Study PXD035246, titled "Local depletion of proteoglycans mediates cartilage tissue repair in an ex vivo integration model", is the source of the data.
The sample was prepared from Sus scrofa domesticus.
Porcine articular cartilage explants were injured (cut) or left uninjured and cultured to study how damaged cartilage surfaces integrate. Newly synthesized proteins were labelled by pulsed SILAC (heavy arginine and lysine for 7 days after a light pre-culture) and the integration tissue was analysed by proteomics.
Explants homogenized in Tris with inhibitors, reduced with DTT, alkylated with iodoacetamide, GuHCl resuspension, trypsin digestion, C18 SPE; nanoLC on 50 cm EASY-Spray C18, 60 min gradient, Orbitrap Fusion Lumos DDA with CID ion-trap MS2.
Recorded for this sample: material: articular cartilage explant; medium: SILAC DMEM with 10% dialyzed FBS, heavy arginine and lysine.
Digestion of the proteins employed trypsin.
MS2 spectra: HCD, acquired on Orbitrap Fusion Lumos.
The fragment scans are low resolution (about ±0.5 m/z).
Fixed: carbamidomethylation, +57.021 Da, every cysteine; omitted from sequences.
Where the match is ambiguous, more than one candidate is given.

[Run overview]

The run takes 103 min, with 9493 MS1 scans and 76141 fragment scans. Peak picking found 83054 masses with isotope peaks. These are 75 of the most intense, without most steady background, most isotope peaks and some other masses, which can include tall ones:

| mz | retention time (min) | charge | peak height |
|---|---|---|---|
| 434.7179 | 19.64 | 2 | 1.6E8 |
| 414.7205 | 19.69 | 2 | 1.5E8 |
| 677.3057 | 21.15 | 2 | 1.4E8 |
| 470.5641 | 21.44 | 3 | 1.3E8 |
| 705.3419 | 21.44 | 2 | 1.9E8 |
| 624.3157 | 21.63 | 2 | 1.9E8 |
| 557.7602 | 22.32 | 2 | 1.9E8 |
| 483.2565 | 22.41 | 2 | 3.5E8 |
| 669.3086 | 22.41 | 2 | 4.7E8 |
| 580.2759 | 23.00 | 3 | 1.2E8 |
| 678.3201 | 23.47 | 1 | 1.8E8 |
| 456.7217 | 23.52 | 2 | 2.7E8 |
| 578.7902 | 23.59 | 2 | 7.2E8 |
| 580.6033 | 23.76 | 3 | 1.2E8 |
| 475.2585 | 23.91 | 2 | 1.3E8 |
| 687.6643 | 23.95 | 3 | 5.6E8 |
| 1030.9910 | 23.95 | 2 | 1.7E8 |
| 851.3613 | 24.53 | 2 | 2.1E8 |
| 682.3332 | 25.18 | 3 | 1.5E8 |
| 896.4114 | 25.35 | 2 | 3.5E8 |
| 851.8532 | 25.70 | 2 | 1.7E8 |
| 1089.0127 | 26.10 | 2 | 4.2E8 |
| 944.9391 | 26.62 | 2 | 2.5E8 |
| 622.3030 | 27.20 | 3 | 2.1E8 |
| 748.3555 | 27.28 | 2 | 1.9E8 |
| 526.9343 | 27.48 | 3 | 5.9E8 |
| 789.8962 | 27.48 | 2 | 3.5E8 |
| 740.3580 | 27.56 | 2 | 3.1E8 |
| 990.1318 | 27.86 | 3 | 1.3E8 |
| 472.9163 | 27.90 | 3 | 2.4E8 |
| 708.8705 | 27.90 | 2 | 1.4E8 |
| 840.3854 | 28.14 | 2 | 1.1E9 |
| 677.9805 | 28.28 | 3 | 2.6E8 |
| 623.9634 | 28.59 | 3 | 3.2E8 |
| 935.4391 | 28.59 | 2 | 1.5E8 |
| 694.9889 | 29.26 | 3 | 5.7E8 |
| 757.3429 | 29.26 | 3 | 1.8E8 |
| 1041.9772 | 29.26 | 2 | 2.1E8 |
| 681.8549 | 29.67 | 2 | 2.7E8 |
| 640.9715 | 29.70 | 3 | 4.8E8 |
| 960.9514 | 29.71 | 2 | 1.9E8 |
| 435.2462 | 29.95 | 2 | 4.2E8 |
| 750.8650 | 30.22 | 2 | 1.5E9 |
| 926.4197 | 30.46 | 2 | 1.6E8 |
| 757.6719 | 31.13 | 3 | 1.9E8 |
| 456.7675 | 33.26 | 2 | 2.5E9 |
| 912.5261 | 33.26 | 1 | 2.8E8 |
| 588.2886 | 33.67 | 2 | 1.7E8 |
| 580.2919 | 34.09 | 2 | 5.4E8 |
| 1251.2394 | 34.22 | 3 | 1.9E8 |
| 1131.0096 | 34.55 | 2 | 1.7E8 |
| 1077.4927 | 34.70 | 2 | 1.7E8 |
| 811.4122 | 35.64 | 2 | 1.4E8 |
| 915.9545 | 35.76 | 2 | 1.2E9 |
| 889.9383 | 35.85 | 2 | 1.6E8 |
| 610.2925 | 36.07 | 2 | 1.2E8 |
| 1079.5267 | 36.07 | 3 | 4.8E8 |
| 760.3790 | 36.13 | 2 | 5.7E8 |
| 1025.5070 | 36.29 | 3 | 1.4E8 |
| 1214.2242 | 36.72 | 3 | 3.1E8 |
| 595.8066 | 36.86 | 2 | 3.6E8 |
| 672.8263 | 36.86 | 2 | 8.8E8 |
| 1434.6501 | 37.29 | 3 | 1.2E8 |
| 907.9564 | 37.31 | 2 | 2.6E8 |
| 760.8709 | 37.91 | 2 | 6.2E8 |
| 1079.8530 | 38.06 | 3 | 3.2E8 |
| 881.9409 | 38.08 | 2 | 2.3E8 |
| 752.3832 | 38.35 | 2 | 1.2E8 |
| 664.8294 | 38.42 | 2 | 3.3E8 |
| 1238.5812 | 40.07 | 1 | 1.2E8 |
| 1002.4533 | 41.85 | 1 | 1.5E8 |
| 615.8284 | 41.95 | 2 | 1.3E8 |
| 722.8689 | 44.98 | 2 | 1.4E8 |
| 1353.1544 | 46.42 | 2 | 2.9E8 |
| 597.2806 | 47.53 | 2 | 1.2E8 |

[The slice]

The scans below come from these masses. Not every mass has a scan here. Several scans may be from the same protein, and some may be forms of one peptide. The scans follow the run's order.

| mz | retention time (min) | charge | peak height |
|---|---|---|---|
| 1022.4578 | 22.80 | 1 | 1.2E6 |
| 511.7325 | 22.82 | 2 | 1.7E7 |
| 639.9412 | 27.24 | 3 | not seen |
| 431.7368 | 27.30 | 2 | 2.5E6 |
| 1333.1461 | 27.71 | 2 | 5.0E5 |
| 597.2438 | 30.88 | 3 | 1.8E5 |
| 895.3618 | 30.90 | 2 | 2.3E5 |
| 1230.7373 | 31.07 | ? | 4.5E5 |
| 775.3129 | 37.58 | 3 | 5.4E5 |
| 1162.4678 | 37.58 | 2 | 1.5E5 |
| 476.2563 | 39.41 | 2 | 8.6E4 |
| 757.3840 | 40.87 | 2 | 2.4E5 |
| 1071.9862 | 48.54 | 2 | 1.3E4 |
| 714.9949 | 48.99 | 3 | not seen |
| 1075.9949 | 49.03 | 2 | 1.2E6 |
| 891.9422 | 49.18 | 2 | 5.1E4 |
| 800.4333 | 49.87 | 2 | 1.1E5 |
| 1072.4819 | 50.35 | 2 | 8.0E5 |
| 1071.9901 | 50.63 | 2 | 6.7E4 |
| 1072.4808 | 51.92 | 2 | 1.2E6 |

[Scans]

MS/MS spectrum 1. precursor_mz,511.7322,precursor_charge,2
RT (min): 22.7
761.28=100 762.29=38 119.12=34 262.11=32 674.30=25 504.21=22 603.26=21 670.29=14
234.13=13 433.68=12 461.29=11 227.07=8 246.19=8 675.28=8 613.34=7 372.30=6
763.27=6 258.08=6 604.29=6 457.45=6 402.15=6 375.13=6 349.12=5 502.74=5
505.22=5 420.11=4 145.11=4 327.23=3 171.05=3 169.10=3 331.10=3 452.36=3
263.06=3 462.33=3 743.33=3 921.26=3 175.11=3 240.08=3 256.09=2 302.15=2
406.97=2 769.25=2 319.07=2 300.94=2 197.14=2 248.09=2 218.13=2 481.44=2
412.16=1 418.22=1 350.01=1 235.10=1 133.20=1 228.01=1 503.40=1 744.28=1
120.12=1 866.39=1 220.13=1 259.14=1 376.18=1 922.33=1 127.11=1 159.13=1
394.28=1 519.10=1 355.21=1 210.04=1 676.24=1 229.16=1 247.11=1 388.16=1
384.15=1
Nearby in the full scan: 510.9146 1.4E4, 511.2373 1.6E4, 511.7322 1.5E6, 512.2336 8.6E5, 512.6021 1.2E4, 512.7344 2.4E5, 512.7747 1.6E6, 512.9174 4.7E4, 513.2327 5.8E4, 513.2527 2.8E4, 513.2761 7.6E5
Candidates, best first:
#1 TCSAVEEAR, probability 99%
Protein: Matrilin-3 (A0A8D1X8N0)
Ion assignments:
ion	m/z
y1	175.11
y2	246.19
y3	375.13
y4	504.21
y5	603.26
y5^2+	302.15
y6	674.30
y7	761.28
y8^2+	461.29
b2	262.11
b3	349.12
b4	420.11
y7-H2O	743.33
b3-H2O	331.10
b4-H2O	402.15
a2	234.13
p-H2O^2+	502.74
b3 iso1	350.01
y3 iso1	376.18
y4 iso1	505.22
y5 iso1	604.29
y6 iso1	675.28
y7 iso1	762.29

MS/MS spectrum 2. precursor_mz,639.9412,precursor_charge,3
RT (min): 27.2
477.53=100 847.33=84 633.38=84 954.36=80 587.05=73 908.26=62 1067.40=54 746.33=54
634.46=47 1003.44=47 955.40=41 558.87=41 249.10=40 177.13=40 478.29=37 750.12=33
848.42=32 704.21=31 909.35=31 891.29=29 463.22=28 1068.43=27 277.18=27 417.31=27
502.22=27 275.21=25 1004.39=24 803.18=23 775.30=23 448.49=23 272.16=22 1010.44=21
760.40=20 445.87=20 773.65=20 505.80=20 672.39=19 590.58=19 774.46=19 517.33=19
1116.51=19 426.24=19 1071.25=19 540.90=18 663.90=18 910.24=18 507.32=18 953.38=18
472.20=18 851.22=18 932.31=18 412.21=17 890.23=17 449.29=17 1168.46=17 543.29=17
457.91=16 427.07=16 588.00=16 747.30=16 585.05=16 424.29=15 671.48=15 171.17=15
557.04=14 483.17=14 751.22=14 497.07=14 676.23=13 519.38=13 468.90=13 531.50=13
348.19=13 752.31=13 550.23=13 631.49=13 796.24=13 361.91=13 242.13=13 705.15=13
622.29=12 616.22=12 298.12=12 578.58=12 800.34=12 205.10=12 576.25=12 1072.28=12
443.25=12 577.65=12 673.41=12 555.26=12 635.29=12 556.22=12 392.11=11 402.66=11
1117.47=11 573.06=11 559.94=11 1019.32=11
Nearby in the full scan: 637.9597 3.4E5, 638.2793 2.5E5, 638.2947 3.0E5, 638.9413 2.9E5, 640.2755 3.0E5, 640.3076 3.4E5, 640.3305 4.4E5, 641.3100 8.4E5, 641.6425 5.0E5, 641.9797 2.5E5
Candidates, best first:
#1 HCECYTGYTLNEDKK, probability 99%
Protein: Matrilin-3 (A0A8D1X8N0)
Ion assignments:
ion	m/z
y2	275.21
y5	633.38
y6	746.33
y7	847.33
y7^2+	424.29
y8	1010.44
y8^2+	505.80
y9	1067.40
y10	1168.46
b4	587.05
b5	750.12
b6	851.22
b6^2+	426.24
b7	908.26
b8	1071.25
y5-NH3	616.22
b4 iso1	588.00
y6 iso1	747.30
b5 iso1	751.22
y7 iso1	848.42
b7 iso1	909.35
y9 iso1	1068.43
b8 iso1	1072.28

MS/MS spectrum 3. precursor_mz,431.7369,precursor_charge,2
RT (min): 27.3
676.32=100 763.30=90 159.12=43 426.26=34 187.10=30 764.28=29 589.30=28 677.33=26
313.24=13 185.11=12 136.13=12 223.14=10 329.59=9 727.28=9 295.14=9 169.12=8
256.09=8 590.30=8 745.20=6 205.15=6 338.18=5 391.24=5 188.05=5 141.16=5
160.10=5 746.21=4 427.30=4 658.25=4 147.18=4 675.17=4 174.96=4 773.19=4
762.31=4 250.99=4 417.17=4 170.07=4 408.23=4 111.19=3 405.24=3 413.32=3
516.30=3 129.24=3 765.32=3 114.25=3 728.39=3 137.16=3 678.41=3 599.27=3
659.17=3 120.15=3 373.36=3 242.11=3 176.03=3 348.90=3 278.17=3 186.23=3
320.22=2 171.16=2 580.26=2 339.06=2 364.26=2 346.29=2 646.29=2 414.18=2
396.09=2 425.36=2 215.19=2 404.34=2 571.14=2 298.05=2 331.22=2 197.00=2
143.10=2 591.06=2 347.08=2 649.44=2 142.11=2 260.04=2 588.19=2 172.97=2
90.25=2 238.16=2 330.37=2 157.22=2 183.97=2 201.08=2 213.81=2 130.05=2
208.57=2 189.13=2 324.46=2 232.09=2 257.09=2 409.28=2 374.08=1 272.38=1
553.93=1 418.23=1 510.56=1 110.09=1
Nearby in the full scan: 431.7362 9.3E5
Candidates, best first:
#1 VSSYLQR[+10.0083], probability 99%
Protein: Matrilin-3 (A0A8D1X8N0)
Ion assignments:
ion	m/z
y1	185.11
y2	313.24
y3	426.26
y4	589.30
y5	676.32
y6	763.30
b2	187.10
y3-H2O	408.23
b2-H2O	169.12
b3-H2O	256.09
a2	159.12
y2-H2O or y4^2+	295.14
Imm-Y	136.13
y3 iso1	427.30
y4 iso1	590.30
y5 iso1	677.33
y6 iso1	764.28

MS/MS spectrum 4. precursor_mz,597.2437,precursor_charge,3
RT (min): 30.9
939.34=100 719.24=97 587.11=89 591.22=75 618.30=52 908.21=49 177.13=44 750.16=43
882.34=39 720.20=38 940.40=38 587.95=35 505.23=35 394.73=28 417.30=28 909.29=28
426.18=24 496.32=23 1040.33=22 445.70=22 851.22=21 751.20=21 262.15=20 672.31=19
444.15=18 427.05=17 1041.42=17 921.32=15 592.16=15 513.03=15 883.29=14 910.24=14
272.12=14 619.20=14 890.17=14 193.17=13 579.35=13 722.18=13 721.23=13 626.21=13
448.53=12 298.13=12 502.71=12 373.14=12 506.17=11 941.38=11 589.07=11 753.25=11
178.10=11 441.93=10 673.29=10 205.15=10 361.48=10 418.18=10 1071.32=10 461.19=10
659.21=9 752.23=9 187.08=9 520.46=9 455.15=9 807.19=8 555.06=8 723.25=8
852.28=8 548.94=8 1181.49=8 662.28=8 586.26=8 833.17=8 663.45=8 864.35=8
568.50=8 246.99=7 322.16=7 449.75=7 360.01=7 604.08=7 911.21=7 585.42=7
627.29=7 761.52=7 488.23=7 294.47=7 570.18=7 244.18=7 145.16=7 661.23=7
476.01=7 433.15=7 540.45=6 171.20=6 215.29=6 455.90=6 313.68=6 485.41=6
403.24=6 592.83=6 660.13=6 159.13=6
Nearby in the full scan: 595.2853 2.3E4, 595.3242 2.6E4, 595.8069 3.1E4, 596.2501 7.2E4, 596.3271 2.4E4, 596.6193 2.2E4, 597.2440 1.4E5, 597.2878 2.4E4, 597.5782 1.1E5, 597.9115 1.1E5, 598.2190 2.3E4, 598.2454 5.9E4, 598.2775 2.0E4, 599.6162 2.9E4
Against scan 2, this peptide measures about 128.09 Da lighter. Recurring here: that scan's b4, b5, b6, b6^2+, b7 and b8. Moved by the same mass, divided by the ion's charge: that scan's y5 to 505.23 (y4 here), y6 to 618.30 (y5 here), y7 to 719.24 (y6 here), y8 to 882.34 (y7 here), y8^2+ to 441.93 (y7^2+ here).
Candidates, best first:
#1 HCECYTGYTLNEDK, probability 99%
Protein: Matrilin-3 (A0A8D1X8N0)
Ion assignments:
ion	m/z
y2	262.15
y4	505.23
y5	618.30
y6	719.24
y7	882.34
y7^2+	441.93
y8	939.34
y9	1040.33
b2	298.13
b4	587.11
b5	750.16
b6	851.22
b6^2+	426.18
b7	908.21
b8	1071.32
y3-H2O	373.14
y4-NH3	488.23
y7-H2O	864.35
y8-H2O	921.32
b6-H2O	833.17
b7-H2O^2+	445.70
a5	722.18
p-H2O^3+	591.22
y4 iso1	506.17
b4 iso1	587.95
y5 iso1	619.20
y6 iso1	720.20
b5 iso1	751.20
b6 iso1	852.28
y7 iso1	883.29
b7 iso1	909.29
y8 iso1	940.40
y9 iso1	1041.42

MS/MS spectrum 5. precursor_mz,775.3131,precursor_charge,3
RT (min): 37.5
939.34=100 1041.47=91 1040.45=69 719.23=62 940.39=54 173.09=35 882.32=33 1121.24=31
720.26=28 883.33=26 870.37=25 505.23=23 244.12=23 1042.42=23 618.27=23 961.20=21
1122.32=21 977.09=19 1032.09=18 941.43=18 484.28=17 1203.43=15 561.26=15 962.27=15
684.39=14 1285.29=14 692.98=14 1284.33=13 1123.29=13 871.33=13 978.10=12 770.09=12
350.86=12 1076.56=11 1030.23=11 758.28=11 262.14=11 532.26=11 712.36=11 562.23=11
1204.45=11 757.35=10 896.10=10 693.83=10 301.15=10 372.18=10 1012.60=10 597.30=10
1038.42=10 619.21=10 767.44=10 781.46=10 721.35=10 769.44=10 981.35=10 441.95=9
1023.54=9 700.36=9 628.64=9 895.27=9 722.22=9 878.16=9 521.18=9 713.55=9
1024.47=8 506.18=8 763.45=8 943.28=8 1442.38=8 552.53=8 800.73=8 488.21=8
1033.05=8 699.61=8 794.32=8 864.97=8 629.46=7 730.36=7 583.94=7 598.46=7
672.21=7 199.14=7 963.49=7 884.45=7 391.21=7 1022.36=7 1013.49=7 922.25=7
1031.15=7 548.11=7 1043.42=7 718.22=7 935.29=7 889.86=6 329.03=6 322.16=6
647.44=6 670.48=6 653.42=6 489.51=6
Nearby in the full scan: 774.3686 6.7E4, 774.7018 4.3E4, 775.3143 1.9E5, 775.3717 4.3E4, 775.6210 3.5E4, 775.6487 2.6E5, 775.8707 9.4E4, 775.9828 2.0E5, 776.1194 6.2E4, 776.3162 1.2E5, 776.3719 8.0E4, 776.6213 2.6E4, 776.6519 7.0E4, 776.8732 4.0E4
Relative to scan 4, the neutral mass is about 534.21 Da heavier. The peaks in common include scan 4's y2, y4, y5, y6, y7, y8 and y9. Moved by the same mass: scan 4's b4 to 1121.24 (b10 here), b5 to 1284.33 (b11 here), b7 to 1442.38 (b13 here).
Candidates, best first:
#1 DGAGAYHCECYTGYTLNEDK, probability 99%
Protein: Matrilin-3 (A0A8D1X8N0)
Ion assignments:
ion	m/z
y2	262.14
y3	391.21
y4	505.23
y5	618.27
y6	719.23
y7	882.32
y8	939.34
y9	1040.45
y10	1203.43
y14^2+	895.27
y14^3+	597.30
y15^2+	977.09
y16^2+	1012.60
y18^2+	1076.56
y18^3+	718.22
b2	173.09
b4	301.15
b5	372.18
b7	672.21
b9	961.20
b10	1121.24
b10^2+	561.26
b11	1284.33
b13	1442.38
y4-NH3	488.21
y8-NH3	922.25
y9-H2O	1022.36
b9-H2O	943.28
b12-H2O^2+	684.39
b14-H2O^2+	794.32
b3 or y2-H2O	244.12
b18^2+ or y17-H2O^2+	1032.09
p-H2O^3+	769.44
y4 iso1	506.18
y5 iso1	619.21
y6 iso1	720.26
y8 iso1	940.39
b9 iso1	962.27
b10 iso1	1122.32
y10 iso1	1204.45

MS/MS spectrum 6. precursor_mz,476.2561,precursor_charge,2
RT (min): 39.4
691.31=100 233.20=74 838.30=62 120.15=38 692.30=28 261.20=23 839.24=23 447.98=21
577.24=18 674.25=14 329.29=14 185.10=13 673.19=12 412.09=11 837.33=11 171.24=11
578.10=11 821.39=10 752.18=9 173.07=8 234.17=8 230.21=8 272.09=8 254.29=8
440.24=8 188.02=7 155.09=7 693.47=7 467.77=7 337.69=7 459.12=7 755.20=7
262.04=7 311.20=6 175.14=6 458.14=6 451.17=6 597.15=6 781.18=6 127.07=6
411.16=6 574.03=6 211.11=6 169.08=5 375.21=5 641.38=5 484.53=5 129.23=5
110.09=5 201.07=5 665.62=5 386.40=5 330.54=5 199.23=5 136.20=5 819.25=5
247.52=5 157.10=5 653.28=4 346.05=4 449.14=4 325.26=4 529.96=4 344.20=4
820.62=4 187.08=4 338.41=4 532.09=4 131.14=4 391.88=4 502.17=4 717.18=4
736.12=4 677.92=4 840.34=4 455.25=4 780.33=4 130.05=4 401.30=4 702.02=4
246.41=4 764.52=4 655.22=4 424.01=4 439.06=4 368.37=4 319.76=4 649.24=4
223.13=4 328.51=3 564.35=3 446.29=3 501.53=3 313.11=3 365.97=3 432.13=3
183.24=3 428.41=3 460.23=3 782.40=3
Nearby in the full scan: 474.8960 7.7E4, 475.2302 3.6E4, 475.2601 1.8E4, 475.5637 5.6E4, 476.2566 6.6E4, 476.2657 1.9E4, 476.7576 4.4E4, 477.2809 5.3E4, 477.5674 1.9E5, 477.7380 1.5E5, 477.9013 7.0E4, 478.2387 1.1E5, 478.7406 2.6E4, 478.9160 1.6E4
Candidates, best first:
#1 IFNTFGPR, probability 80%
Protein: UDP-glucuronic acid decarboxylase 1 (UXS1, A0A8D0RE61), if the peptide is right
Ion assignments:
ion	m/z
y1	175.14
y2	272.09
y3	329.29
y5	577.24
y6	691.31
y7	838.30
b2	261.20
b3	375.21
y6-H2O	673.19
y6-NH3	674.25
y7-NH3	821.39
a2	233.20
Imm-F	120.15
y6 iso1	692.30
y7 iso1	839.24

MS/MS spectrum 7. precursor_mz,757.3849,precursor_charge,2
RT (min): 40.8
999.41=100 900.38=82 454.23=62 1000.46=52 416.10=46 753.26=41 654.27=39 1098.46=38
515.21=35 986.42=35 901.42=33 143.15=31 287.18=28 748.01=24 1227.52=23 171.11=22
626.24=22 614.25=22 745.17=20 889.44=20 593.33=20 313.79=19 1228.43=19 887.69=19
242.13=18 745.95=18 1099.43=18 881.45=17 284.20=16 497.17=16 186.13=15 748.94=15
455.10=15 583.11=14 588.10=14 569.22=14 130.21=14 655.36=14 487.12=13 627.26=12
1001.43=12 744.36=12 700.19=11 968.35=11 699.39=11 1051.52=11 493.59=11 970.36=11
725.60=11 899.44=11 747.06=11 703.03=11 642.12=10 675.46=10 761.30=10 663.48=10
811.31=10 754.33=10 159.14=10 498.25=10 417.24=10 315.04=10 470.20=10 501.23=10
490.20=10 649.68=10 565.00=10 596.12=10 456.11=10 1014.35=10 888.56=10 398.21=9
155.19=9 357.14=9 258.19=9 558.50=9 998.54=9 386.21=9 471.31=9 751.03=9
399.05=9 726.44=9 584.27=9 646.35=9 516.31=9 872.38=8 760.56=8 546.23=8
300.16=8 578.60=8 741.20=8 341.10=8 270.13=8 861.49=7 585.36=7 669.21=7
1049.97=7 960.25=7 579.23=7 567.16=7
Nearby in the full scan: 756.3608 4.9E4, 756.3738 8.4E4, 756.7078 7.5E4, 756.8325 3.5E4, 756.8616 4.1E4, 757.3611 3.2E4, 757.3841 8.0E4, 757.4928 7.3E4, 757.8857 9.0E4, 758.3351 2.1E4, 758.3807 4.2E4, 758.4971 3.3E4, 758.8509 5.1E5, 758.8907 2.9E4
Candidates, best first:
#1 TGQEVVFVAEPDSK[+8.0142], probability 99%
Protein: Dolichyl-diphosphooligosaccharide--protein glycosyltransferase subunit 2 (RPN2, Q9GL01)
Ion assignments:
ion	m/z
y1	155.19
y2	242.13
y3	357.14
y4	454.23
y5	583.11
y6	654.27
y7	753.26
y8	900.38
y9	999.41
y10	1098.46
y11	1227.52
b2	159.14
b3	287.18
b4	416.10
b5	515.21
b6	614.25
b7	761.30
y12-H2O^2+	669.21
b3-NH3	270.13
b5-H2O	497.17
a5	487.12
b4 iso1	417.24
y4 iso1	455.10
b5 iso1	516.31
y6 iso1	655.36
y7 iso1	754.33
y8 iso1	901.42
y9 iso1	1000.46
y10 iso1	1099.43
y11 iso1	1228.43

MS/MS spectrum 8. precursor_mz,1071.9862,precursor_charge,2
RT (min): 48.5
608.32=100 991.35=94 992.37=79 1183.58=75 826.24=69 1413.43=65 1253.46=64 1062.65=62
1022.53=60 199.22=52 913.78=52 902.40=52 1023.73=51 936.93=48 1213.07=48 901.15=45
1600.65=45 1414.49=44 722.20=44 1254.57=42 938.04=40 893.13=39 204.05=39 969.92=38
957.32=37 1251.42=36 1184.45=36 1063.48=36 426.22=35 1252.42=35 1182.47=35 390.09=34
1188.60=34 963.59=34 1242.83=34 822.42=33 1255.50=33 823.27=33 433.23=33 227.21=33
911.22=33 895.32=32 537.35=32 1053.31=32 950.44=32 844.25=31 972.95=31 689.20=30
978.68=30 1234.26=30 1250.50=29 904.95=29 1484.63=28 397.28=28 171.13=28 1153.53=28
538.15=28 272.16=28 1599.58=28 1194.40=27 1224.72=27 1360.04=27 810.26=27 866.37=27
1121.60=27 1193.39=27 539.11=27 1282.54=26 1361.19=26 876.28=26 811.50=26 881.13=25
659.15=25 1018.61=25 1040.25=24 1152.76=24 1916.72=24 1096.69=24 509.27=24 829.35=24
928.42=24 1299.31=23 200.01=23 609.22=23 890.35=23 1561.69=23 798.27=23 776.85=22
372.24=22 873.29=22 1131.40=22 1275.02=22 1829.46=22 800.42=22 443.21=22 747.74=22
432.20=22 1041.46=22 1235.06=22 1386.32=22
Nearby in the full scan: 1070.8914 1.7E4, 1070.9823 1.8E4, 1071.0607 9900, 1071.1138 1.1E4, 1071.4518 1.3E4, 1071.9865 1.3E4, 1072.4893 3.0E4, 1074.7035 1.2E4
Candidates, best first:
#1 LISTEDACACEATLAFQDK, probability 99%
Protein: Matrilin-3 (A0A8D1X8N0)
Ion assignments:
ion	m/z
y3	390.09
y4	537.35
y5	608.32
y7	822.42
y8	893.13
y9	1022.53
y10	1182.47
y11	1253.46
y12	1413.43
y13	1484.63
y14	1599.58
y14^2+	800.42
y16	1829.46
y17	1916.72
b2	227.21
b6	659.15
b8	890.35
b10	1121.60
b11	1250.50
y8-NH3	876.28
b4-H2O	397.28
a2	199.22
p-H2O^2+	1062.65
y5 iso1	609.22
y11 iso1	1254.57
y12 iso1	1414.49

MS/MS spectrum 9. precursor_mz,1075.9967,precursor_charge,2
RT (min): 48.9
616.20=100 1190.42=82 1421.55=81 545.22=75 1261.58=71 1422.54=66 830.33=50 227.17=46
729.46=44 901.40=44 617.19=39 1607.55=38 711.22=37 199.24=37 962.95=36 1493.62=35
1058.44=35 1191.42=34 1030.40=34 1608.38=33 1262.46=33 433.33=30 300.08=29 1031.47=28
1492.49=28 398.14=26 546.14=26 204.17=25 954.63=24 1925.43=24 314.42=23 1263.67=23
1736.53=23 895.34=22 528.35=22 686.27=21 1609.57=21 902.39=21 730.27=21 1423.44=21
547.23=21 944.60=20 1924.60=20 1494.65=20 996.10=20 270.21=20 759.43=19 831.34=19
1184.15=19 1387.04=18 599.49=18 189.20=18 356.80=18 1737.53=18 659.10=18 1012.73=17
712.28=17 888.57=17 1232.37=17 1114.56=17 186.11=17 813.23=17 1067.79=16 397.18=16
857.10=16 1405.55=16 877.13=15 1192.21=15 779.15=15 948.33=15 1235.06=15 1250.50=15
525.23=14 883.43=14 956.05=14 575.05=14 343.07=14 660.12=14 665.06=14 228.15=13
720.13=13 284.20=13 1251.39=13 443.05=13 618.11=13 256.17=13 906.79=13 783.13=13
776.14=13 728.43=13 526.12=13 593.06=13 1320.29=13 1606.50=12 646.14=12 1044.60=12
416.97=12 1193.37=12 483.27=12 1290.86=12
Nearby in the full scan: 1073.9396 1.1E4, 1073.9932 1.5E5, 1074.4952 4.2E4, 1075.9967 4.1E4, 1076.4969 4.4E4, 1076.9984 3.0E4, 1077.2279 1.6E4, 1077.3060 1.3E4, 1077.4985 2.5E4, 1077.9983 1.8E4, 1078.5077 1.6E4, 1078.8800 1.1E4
Against scan 8, this peptide measures about 8.02 Da heavier. The peaks in common include that scan's b2, b6 and b11. Moved by the same mass: scan 8's y3 to 398.14, y4 to 545.22, y5 to 616.20, y7 to 830.33, y8 to 901.40.
Candidates, best first:
#1 LISTEDACACEATLAFQDK[+8.0142], probability 99%
Protein: Matrilin-3 (A0A8D1X8N0)
Ion assignments:
ion	m/z
y2	270.21
y3	398.14
y4	545.22
y5	616.20
y6	729.46
y7	830.33
y8	901.40
y9	1030.40
y10	1190.42
y11	1261.58
y12	1421.55
y12^2+	711.22
y13	1492.49
y14	1607.55
y15	1736.53
y17	1924.60
y17^2+	962.95
b2	227.17
b6	659.10
b7	730.27
b11	1250.50
b15	1606.50
y8-H2O	883.43
b4-H2O	397.18
b11-H2O	1232.37
a2	199.24
y4 iso1	546.14
y5 iso1	617.19
y7 iso1	831.34
y8 iso1	902.39
y10 iso1	1191.42
b11 iso1	1251.39
y11 iso1	1262.46
y14 iso1	1608.38
y15 iso1	1737.53
y17 iso1	1925.43

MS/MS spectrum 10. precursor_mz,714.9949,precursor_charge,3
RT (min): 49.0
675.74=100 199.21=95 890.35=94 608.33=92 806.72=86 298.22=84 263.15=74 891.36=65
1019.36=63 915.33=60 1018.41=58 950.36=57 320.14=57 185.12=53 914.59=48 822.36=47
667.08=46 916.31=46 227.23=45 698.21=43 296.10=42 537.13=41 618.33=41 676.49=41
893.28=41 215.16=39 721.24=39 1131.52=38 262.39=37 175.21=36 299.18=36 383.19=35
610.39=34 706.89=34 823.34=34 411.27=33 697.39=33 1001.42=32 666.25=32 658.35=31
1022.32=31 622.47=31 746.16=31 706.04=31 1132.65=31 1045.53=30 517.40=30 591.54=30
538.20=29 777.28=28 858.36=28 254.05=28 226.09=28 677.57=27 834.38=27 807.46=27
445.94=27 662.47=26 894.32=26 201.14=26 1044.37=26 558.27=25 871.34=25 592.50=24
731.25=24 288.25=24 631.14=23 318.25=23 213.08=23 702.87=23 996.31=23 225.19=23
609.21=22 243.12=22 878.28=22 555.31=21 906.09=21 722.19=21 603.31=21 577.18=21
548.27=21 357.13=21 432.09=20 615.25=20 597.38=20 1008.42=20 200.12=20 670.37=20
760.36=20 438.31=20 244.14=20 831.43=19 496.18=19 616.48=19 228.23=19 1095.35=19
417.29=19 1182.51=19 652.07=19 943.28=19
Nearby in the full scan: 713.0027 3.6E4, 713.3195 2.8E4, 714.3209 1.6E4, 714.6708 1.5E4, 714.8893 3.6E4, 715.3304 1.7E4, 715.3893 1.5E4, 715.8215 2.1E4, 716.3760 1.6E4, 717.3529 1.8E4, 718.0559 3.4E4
The same neutral mass as scan 8, at another charge and at about the same time. Recurring here: scan 8's b2, b8, y4, y5, y7, y8, y9 and y10.
Candidates, best first:
#1 LISTEDACACEATLAFQDK, probability 99%
Protein: Matrilin-3 (A0A8D1X8N0)
Ion assignments:
ion	m/z
y4	537.13
y5	608.33
y6	721.24
y7	822.36
y8	893.28
y9	1022.32
y10	1182.51
y16^2+	915.33
b2	227.23
b8	890.35
b13-H2O^2+	702.87
a2	199.21
y5 iso1	609.21
y6 iso1	722.19
b8 iso1	891.36
y8 iso1	894.32

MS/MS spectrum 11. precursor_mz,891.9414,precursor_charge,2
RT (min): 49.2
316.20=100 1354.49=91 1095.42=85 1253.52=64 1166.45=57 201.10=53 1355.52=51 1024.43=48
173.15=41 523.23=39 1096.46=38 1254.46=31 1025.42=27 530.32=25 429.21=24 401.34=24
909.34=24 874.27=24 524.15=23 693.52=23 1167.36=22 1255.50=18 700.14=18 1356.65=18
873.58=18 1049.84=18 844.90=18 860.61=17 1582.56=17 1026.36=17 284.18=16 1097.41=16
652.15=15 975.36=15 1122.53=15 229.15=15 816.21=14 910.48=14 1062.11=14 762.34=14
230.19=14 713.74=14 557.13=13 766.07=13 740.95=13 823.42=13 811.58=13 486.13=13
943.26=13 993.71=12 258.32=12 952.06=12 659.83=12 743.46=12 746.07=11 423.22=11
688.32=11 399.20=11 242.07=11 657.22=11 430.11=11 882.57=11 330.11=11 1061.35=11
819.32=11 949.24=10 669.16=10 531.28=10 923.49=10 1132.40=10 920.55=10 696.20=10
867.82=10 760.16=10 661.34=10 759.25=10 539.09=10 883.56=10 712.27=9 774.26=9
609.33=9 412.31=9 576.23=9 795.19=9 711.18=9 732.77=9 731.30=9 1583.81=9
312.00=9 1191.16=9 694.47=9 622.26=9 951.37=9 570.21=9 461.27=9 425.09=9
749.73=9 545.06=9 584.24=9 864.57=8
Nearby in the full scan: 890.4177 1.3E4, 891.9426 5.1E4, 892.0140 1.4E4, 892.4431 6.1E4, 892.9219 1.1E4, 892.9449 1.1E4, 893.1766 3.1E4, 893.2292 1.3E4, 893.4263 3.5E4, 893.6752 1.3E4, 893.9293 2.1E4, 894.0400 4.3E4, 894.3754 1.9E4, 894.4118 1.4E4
Candidates, best first:
#1 SIDITSAADSEAVTFQK, probability 99%
Protein: Calpain-2 catalytic subunit (A0A8D1V4E1)
Ion assignments:
ion	m/z
y4	523.23
y5	622.26
y6	693.52
y8	909.34
y9	1024.43
y10	1095.42
y11	1166.45
y12	1253.52
y13	1354.49
y15	1582.56
b2	201.10
b3	316.20
b4	429.21
b5	530.32
b7	688.32
b8	759.25
b9	874.27
a2	173.15
b5 iso1	531.28
y6 iso1	694.47
y8 iso1	910.48
y9 iso1	1025.42
y10 iso1	1096.46
y11 iso1	1167.36
y12 iso1	1254.46
y13 iso1	1355.52

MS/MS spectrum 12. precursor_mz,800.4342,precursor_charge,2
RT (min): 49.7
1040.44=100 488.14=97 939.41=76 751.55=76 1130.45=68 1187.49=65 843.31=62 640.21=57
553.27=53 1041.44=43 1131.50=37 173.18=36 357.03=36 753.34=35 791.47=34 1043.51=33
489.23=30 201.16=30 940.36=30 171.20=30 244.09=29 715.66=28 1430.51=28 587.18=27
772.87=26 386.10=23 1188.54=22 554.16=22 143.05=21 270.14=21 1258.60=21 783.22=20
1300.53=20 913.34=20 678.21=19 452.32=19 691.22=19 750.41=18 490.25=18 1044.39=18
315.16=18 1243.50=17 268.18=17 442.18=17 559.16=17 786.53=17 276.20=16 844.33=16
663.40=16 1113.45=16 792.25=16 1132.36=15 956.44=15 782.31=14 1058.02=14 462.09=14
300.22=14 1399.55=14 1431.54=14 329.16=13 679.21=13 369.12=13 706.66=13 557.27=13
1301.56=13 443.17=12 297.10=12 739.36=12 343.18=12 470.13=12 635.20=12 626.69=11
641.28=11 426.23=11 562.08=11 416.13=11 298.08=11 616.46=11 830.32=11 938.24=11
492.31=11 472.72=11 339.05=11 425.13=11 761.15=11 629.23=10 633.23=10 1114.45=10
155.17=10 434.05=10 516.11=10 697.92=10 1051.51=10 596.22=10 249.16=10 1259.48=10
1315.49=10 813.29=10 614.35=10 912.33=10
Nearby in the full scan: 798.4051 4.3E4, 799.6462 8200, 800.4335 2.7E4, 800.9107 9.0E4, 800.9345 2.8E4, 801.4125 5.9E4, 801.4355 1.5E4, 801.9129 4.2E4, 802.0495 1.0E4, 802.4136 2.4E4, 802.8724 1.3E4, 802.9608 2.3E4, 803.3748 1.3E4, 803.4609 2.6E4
Candidates, best first:
#1 SIVGLSSLGAQVPDEK, probability 99%
Protein: Dolichyl-diphosphooligosaccharide--protein glycosyltransferase subunit 2 (RPN2, Q9GL01)
Ion assignments:
ion	m/z
y2	276.20
y4	488.14
y5	587.18
y8	843.31
y9	956.44
y10	1043.51
y11	1130.45
y12	1243.50
y13	1300.53
y14	1399.55
b2	201.16
b3	300.22
b4	357.03
b6	557.27
y9-NH3	939.41
y11-NH3	1113.45
b4-H2O	339.05
b8-H2O	739.36
a2	173.18
a4	329.16
a5	442.18
b5 or y4-H2O	470.13
p-H2O^2+	791.47
y4 iso1	489.23
y8 iso1	844.33
y9-NH3 iso1	940.36
y10 iso1	1044.39
y11-NH3 iso1	1114.45
y11 iso1	1131.50
y13 iso1	1301.56

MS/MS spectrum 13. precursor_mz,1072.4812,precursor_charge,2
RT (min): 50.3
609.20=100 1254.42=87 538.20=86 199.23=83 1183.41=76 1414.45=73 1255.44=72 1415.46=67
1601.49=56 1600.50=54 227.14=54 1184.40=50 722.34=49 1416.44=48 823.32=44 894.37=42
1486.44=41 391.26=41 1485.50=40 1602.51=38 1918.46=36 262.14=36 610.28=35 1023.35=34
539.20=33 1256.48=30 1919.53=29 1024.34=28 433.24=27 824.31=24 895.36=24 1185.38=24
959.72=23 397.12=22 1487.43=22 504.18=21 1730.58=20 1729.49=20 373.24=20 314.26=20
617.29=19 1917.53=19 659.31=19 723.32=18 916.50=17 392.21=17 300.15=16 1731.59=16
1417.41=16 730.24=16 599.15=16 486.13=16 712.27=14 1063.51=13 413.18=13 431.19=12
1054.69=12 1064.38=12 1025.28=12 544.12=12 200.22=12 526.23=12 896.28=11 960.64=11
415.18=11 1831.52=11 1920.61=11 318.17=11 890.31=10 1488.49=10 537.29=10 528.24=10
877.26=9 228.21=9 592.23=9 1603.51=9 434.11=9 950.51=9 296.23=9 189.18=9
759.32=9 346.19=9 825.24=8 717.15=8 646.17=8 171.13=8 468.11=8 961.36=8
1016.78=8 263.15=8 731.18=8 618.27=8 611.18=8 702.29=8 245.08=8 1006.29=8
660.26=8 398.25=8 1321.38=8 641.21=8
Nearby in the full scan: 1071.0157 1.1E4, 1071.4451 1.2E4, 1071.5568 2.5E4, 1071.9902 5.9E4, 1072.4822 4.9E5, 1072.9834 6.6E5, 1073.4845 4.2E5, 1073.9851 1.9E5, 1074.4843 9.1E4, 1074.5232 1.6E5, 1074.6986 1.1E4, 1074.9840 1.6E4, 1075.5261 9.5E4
Against scan 8, this peptide measures about 0.99 Da heavier. Recurring here: that scan's b2, b6 and b8.
Candidates, best first:
#1 LISTEDACACEATLAFQ[+0.9840]DK, probability 98%
Protein: Matrilin-3 (A0A8D1X8N0)
Ion assignments:
ion	m/z
y2	262.14
y3	391.26
y4	538.20
y5	609.20
y6	722.34
y7	823.32
y8	894.37
y9	1023.35
y10	1183.41
y11	1254.42
y12	1414.45
y13	1485.50
y14	1600.50
y15	1729.49
y17	1917.53
b2	227.14
b3	314.26
b4	415.18
b5	544.12
b6	659.31
b7	730.24
b8	890.31
b9	961.36
b12	1321.38
y2-NH3	245.08
y8-NH3	877.26
y9-NH3	1006.29
b3-H2O	296.23
b4-H2O	397.12
b5-H2O	526.23
b6-H2O	641.21
b7-H2O	712.27
a2	199.23
a7	702.29
y10^2+ or y5-NH3	592.23
p-H2O^2+	1063.51
b4-H2O iso1	398.25
y4 iso1	539.20
y5 iso1	610.28
b6 iso1	660.26
y6 iso1	723.32
b7 iso1	731.18
y7 iso1	824.31
y8 iso1	895.36
y10 iso1	1184.40
y11 iso1	1255.44
y12 iso1	1415.46
y13 iso1	1486.44
y14 iso1	1601.49
y15 iso1	1730.58

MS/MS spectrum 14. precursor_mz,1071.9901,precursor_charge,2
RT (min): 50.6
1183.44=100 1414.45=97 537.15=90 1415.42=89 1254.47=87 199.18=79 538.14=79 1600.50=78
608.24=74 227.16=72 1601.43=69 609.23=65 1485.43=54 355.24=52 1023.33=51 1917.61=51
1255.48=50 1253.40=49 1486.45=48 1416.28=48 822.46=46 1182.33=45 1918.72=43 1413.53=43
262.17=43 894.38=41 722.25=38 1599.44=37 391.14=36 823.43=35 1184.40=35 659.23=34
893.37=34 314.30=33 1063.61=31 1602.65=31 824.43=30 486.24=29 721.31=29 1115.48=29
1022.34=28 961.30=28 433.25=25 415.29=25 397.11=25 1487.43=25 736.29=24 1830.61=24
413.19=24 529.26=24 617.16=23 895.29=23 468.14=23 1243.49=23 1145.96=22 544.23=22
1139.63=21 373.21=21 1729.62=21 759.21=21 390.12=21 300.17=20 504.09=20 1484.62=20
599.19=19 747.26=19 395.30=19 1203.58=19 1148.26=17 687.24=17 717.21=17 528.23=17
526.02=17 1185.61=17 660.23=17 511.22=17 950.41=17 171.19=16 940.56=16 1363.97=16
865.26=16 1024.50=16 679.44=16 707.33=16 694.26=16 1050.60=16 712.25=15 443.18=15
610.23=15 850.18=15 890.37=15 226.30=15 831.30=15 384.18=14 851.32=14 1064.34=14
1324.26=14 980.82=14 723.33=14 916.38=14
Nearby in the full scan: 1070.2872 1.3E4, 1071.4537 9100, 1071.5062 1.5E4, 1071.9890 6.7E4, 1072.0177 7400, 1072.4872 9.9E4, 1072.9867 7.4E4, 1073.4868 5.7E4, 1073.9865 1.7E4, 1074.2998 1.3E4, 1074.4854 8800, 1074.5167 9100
The same neutral mass as scan 10, at another charge, but 2 min later. Recurring here: scan 10's b8, y4, y5, y6, y7, y8, y9 and y10.
Candidates, best first:
#1 LISTEDACACEATLAFQDK, probability 99%
Protein: Matrilin-3 (A0A8D1X8N0)
Ion assignments:
ion	m/z
y2	262.17
y3	390.12
y4	537.15
y5	608.24
y6	721.31
y7	822.46
y8	893.37
y9	1022.34
y10	1182.33
y11	1253.40
y12	1413.53
y12^2+	707.33
y13	1484.62
y14	1599.44
b2	227.16
b3	314.30
b4	415.29
b5	544.23
b6	659.23
b8	890.37
b9	961.30
b4-H2O	397.11
b5-H2O	526.02
b7-H2O	712.25
a2	199.18
b6 iso1	660.23

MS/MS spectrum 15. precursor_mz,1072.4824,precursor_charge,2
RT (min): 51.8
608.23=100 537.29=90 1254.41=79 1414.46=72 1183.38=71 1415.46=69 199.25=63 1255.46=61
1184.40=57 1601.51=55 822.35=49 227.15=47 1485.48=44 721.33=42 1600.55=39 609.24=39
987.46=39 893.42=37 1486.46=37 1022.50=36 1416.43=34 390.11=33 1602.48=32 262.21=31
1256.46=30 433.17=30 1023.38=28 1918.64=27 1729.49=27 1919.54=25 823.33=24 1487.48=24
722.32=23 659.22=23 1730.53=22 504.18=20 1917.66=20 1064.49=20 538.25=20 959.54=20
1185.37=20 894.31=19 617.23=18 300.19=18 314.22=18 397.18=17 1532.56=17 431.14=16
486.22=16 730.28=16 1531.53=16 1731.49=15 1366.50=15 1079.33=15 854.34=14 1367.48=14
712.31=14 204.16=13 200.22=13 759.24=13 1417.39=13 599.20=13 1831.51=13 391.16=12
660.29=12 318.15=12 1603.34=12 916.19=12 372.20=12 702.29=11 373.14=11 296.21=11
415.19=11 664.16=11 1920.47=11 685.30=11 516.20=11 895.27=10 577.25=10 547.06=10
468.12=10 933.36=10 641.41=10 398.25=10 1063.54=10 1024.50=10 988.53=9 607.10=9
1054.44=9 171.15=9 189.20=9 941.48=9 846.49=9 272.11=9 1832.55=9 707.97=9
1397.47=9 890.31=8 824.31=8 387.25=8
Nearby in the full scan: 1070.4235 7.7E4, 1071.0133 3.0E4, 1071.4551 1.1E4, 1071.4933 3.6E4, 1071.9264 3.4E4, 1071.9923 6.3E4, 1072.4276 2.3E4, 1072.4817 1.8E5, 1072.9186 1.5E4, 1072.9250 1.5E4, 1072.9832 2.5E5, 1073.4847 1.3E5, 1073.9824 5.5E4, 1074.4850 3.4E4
Same precursor as scan 13. Shared peaks include scan 13's y9, y10, y11, y12, y13, y14, y15 and y17.
Candidates, best first:
#1 LISTEDACACEATLAFQ[+0.9840]DK, probability 60%
Protein: Matrilin-3 (A0A8D1X8N0), if the peptide is right
Ion assignments:
ion	m/z
y2	262.21
y7	823.33
y8	894.31
y9	1023.38
y10	1183.38
y11	1254.41
y12	1414.46
y12^2+	707.97
y13	1485.48
y14	1600.55
y15	1729.49
y17	1917.66
y17^2+	959.54
b2	227.15
b3	314.22
b4	415.19
b6	659.22
b7	730.28
b8	890.31
y12-NH3	1397.47
b4-H2O	397.18
b7-H2O	712.31
a5	516.20
a7	702.29
a9	933.36
p-H2O^2+	1063.54
b6 iso1	660.29
y7 iso1	824.31
y8 iso1	895.27
y9 iso1	1024.50
y10 iso1	1184.40
y11 iso1	1255.46
y12 iso1	1415.46
y13 iso1	1486.46
y15 iso1	1730.53
y17 iso1	1918.64

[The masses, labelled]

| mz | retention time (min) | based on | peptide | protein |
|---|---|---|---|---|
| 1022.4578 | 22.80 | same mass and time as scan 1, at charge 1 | TCSAVEEAR | Matrilin-3 (A0A8D1X8N0) |
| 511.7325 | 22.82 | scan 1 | TCSAVEEAR | Matrilin-3 (A0A8D1X8N0) |
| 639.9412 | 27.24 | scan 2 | HCECYTGYTLNEDKK | Matrilin-3 (A0A8D1X8N0) |
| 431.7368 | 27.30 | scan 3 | VSSYLQR[+10.0083] | Matrilin-3 (A0A8D1X8N0) |
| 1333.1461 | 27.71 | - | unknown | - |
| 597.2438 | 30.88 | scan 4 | HCECYTGYTLNEDK | Matrilin-3 (A0A8D1X8N0) |
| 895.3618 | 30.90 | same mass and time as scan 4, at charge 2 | HCECYTGYTLNEDK | Matrilin-3 (A0A8D1X8N0) |
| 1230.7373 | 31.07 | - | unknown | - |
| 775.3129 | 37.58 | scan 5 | DGAGAYHCECYTGYTLNEDK | Matrilin-3 (A0A8D1X8N0) |
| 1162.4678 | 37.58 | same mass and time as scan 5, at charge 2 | DGAGAYHCECYTGYTLNEDK | Matrilin-3 (A0A8D1X8N0) |
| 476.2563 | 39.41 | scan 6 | IFNTFGPR (uncertain) | UXS1, if the peptide is right |
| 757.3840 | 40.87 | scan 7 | TGQEVVFVAEPDSK[+8.0142] | RPN2 |
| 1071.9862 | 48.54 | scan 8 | LISTEDACACEATLAFQDK | Matrilin-3 (A0A8D1X8N0) |
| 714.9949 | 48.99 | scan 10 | LISTEDACACEATLAFQDK | Matrilin-3 (A0A8D1X8N0) |
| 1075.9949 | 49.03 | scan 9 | LISTEDACACEATLAFQDK[+8.0142] | Matrilin-3 (A0A8D1X8N0) |
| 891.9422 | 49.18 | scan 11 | SIDITSAADSEAVTFQK | Calpain-2 catalytic subunit (A0A8D1V4E1) |
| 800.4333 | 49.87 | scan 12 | SIVGLSSLGAQVPDEK | RPN2 |
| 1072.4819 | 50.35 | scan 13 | LISTEDACACEATLAFQ[+0.9840]DK | Matrilin-3 (A0A8D1X8N0) |
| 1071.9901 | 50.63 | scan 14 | LISTEDACACEATLAFQDK | Matrilin-3 (A0A8D1X8N0) |
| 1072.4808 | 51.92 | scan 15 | LISTEDACACEATLAFQ[+0.9840]DK (uncertain) | Matrilin-3 (A0A8D1X8N0), if the peptide is right |

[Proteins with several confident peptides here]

- Scans 1, 2, 3, 4, 5, 8, 9, 10, 13 and 14: 6 peptides of Matrilin-3 (A0A8D1X8N0). These scans cover residues 436-465 and 467-492 of its 512 residues. Scan 15 may belong here too.
- Scans 7 and 12: 2 peptides of Dolichyl-diphosphooligosaccharide--protein glycosyltransferase subunit 2 (RPN2, Q9GL01). These scans cover residues 54-69 and 444-457 of its 629 residues.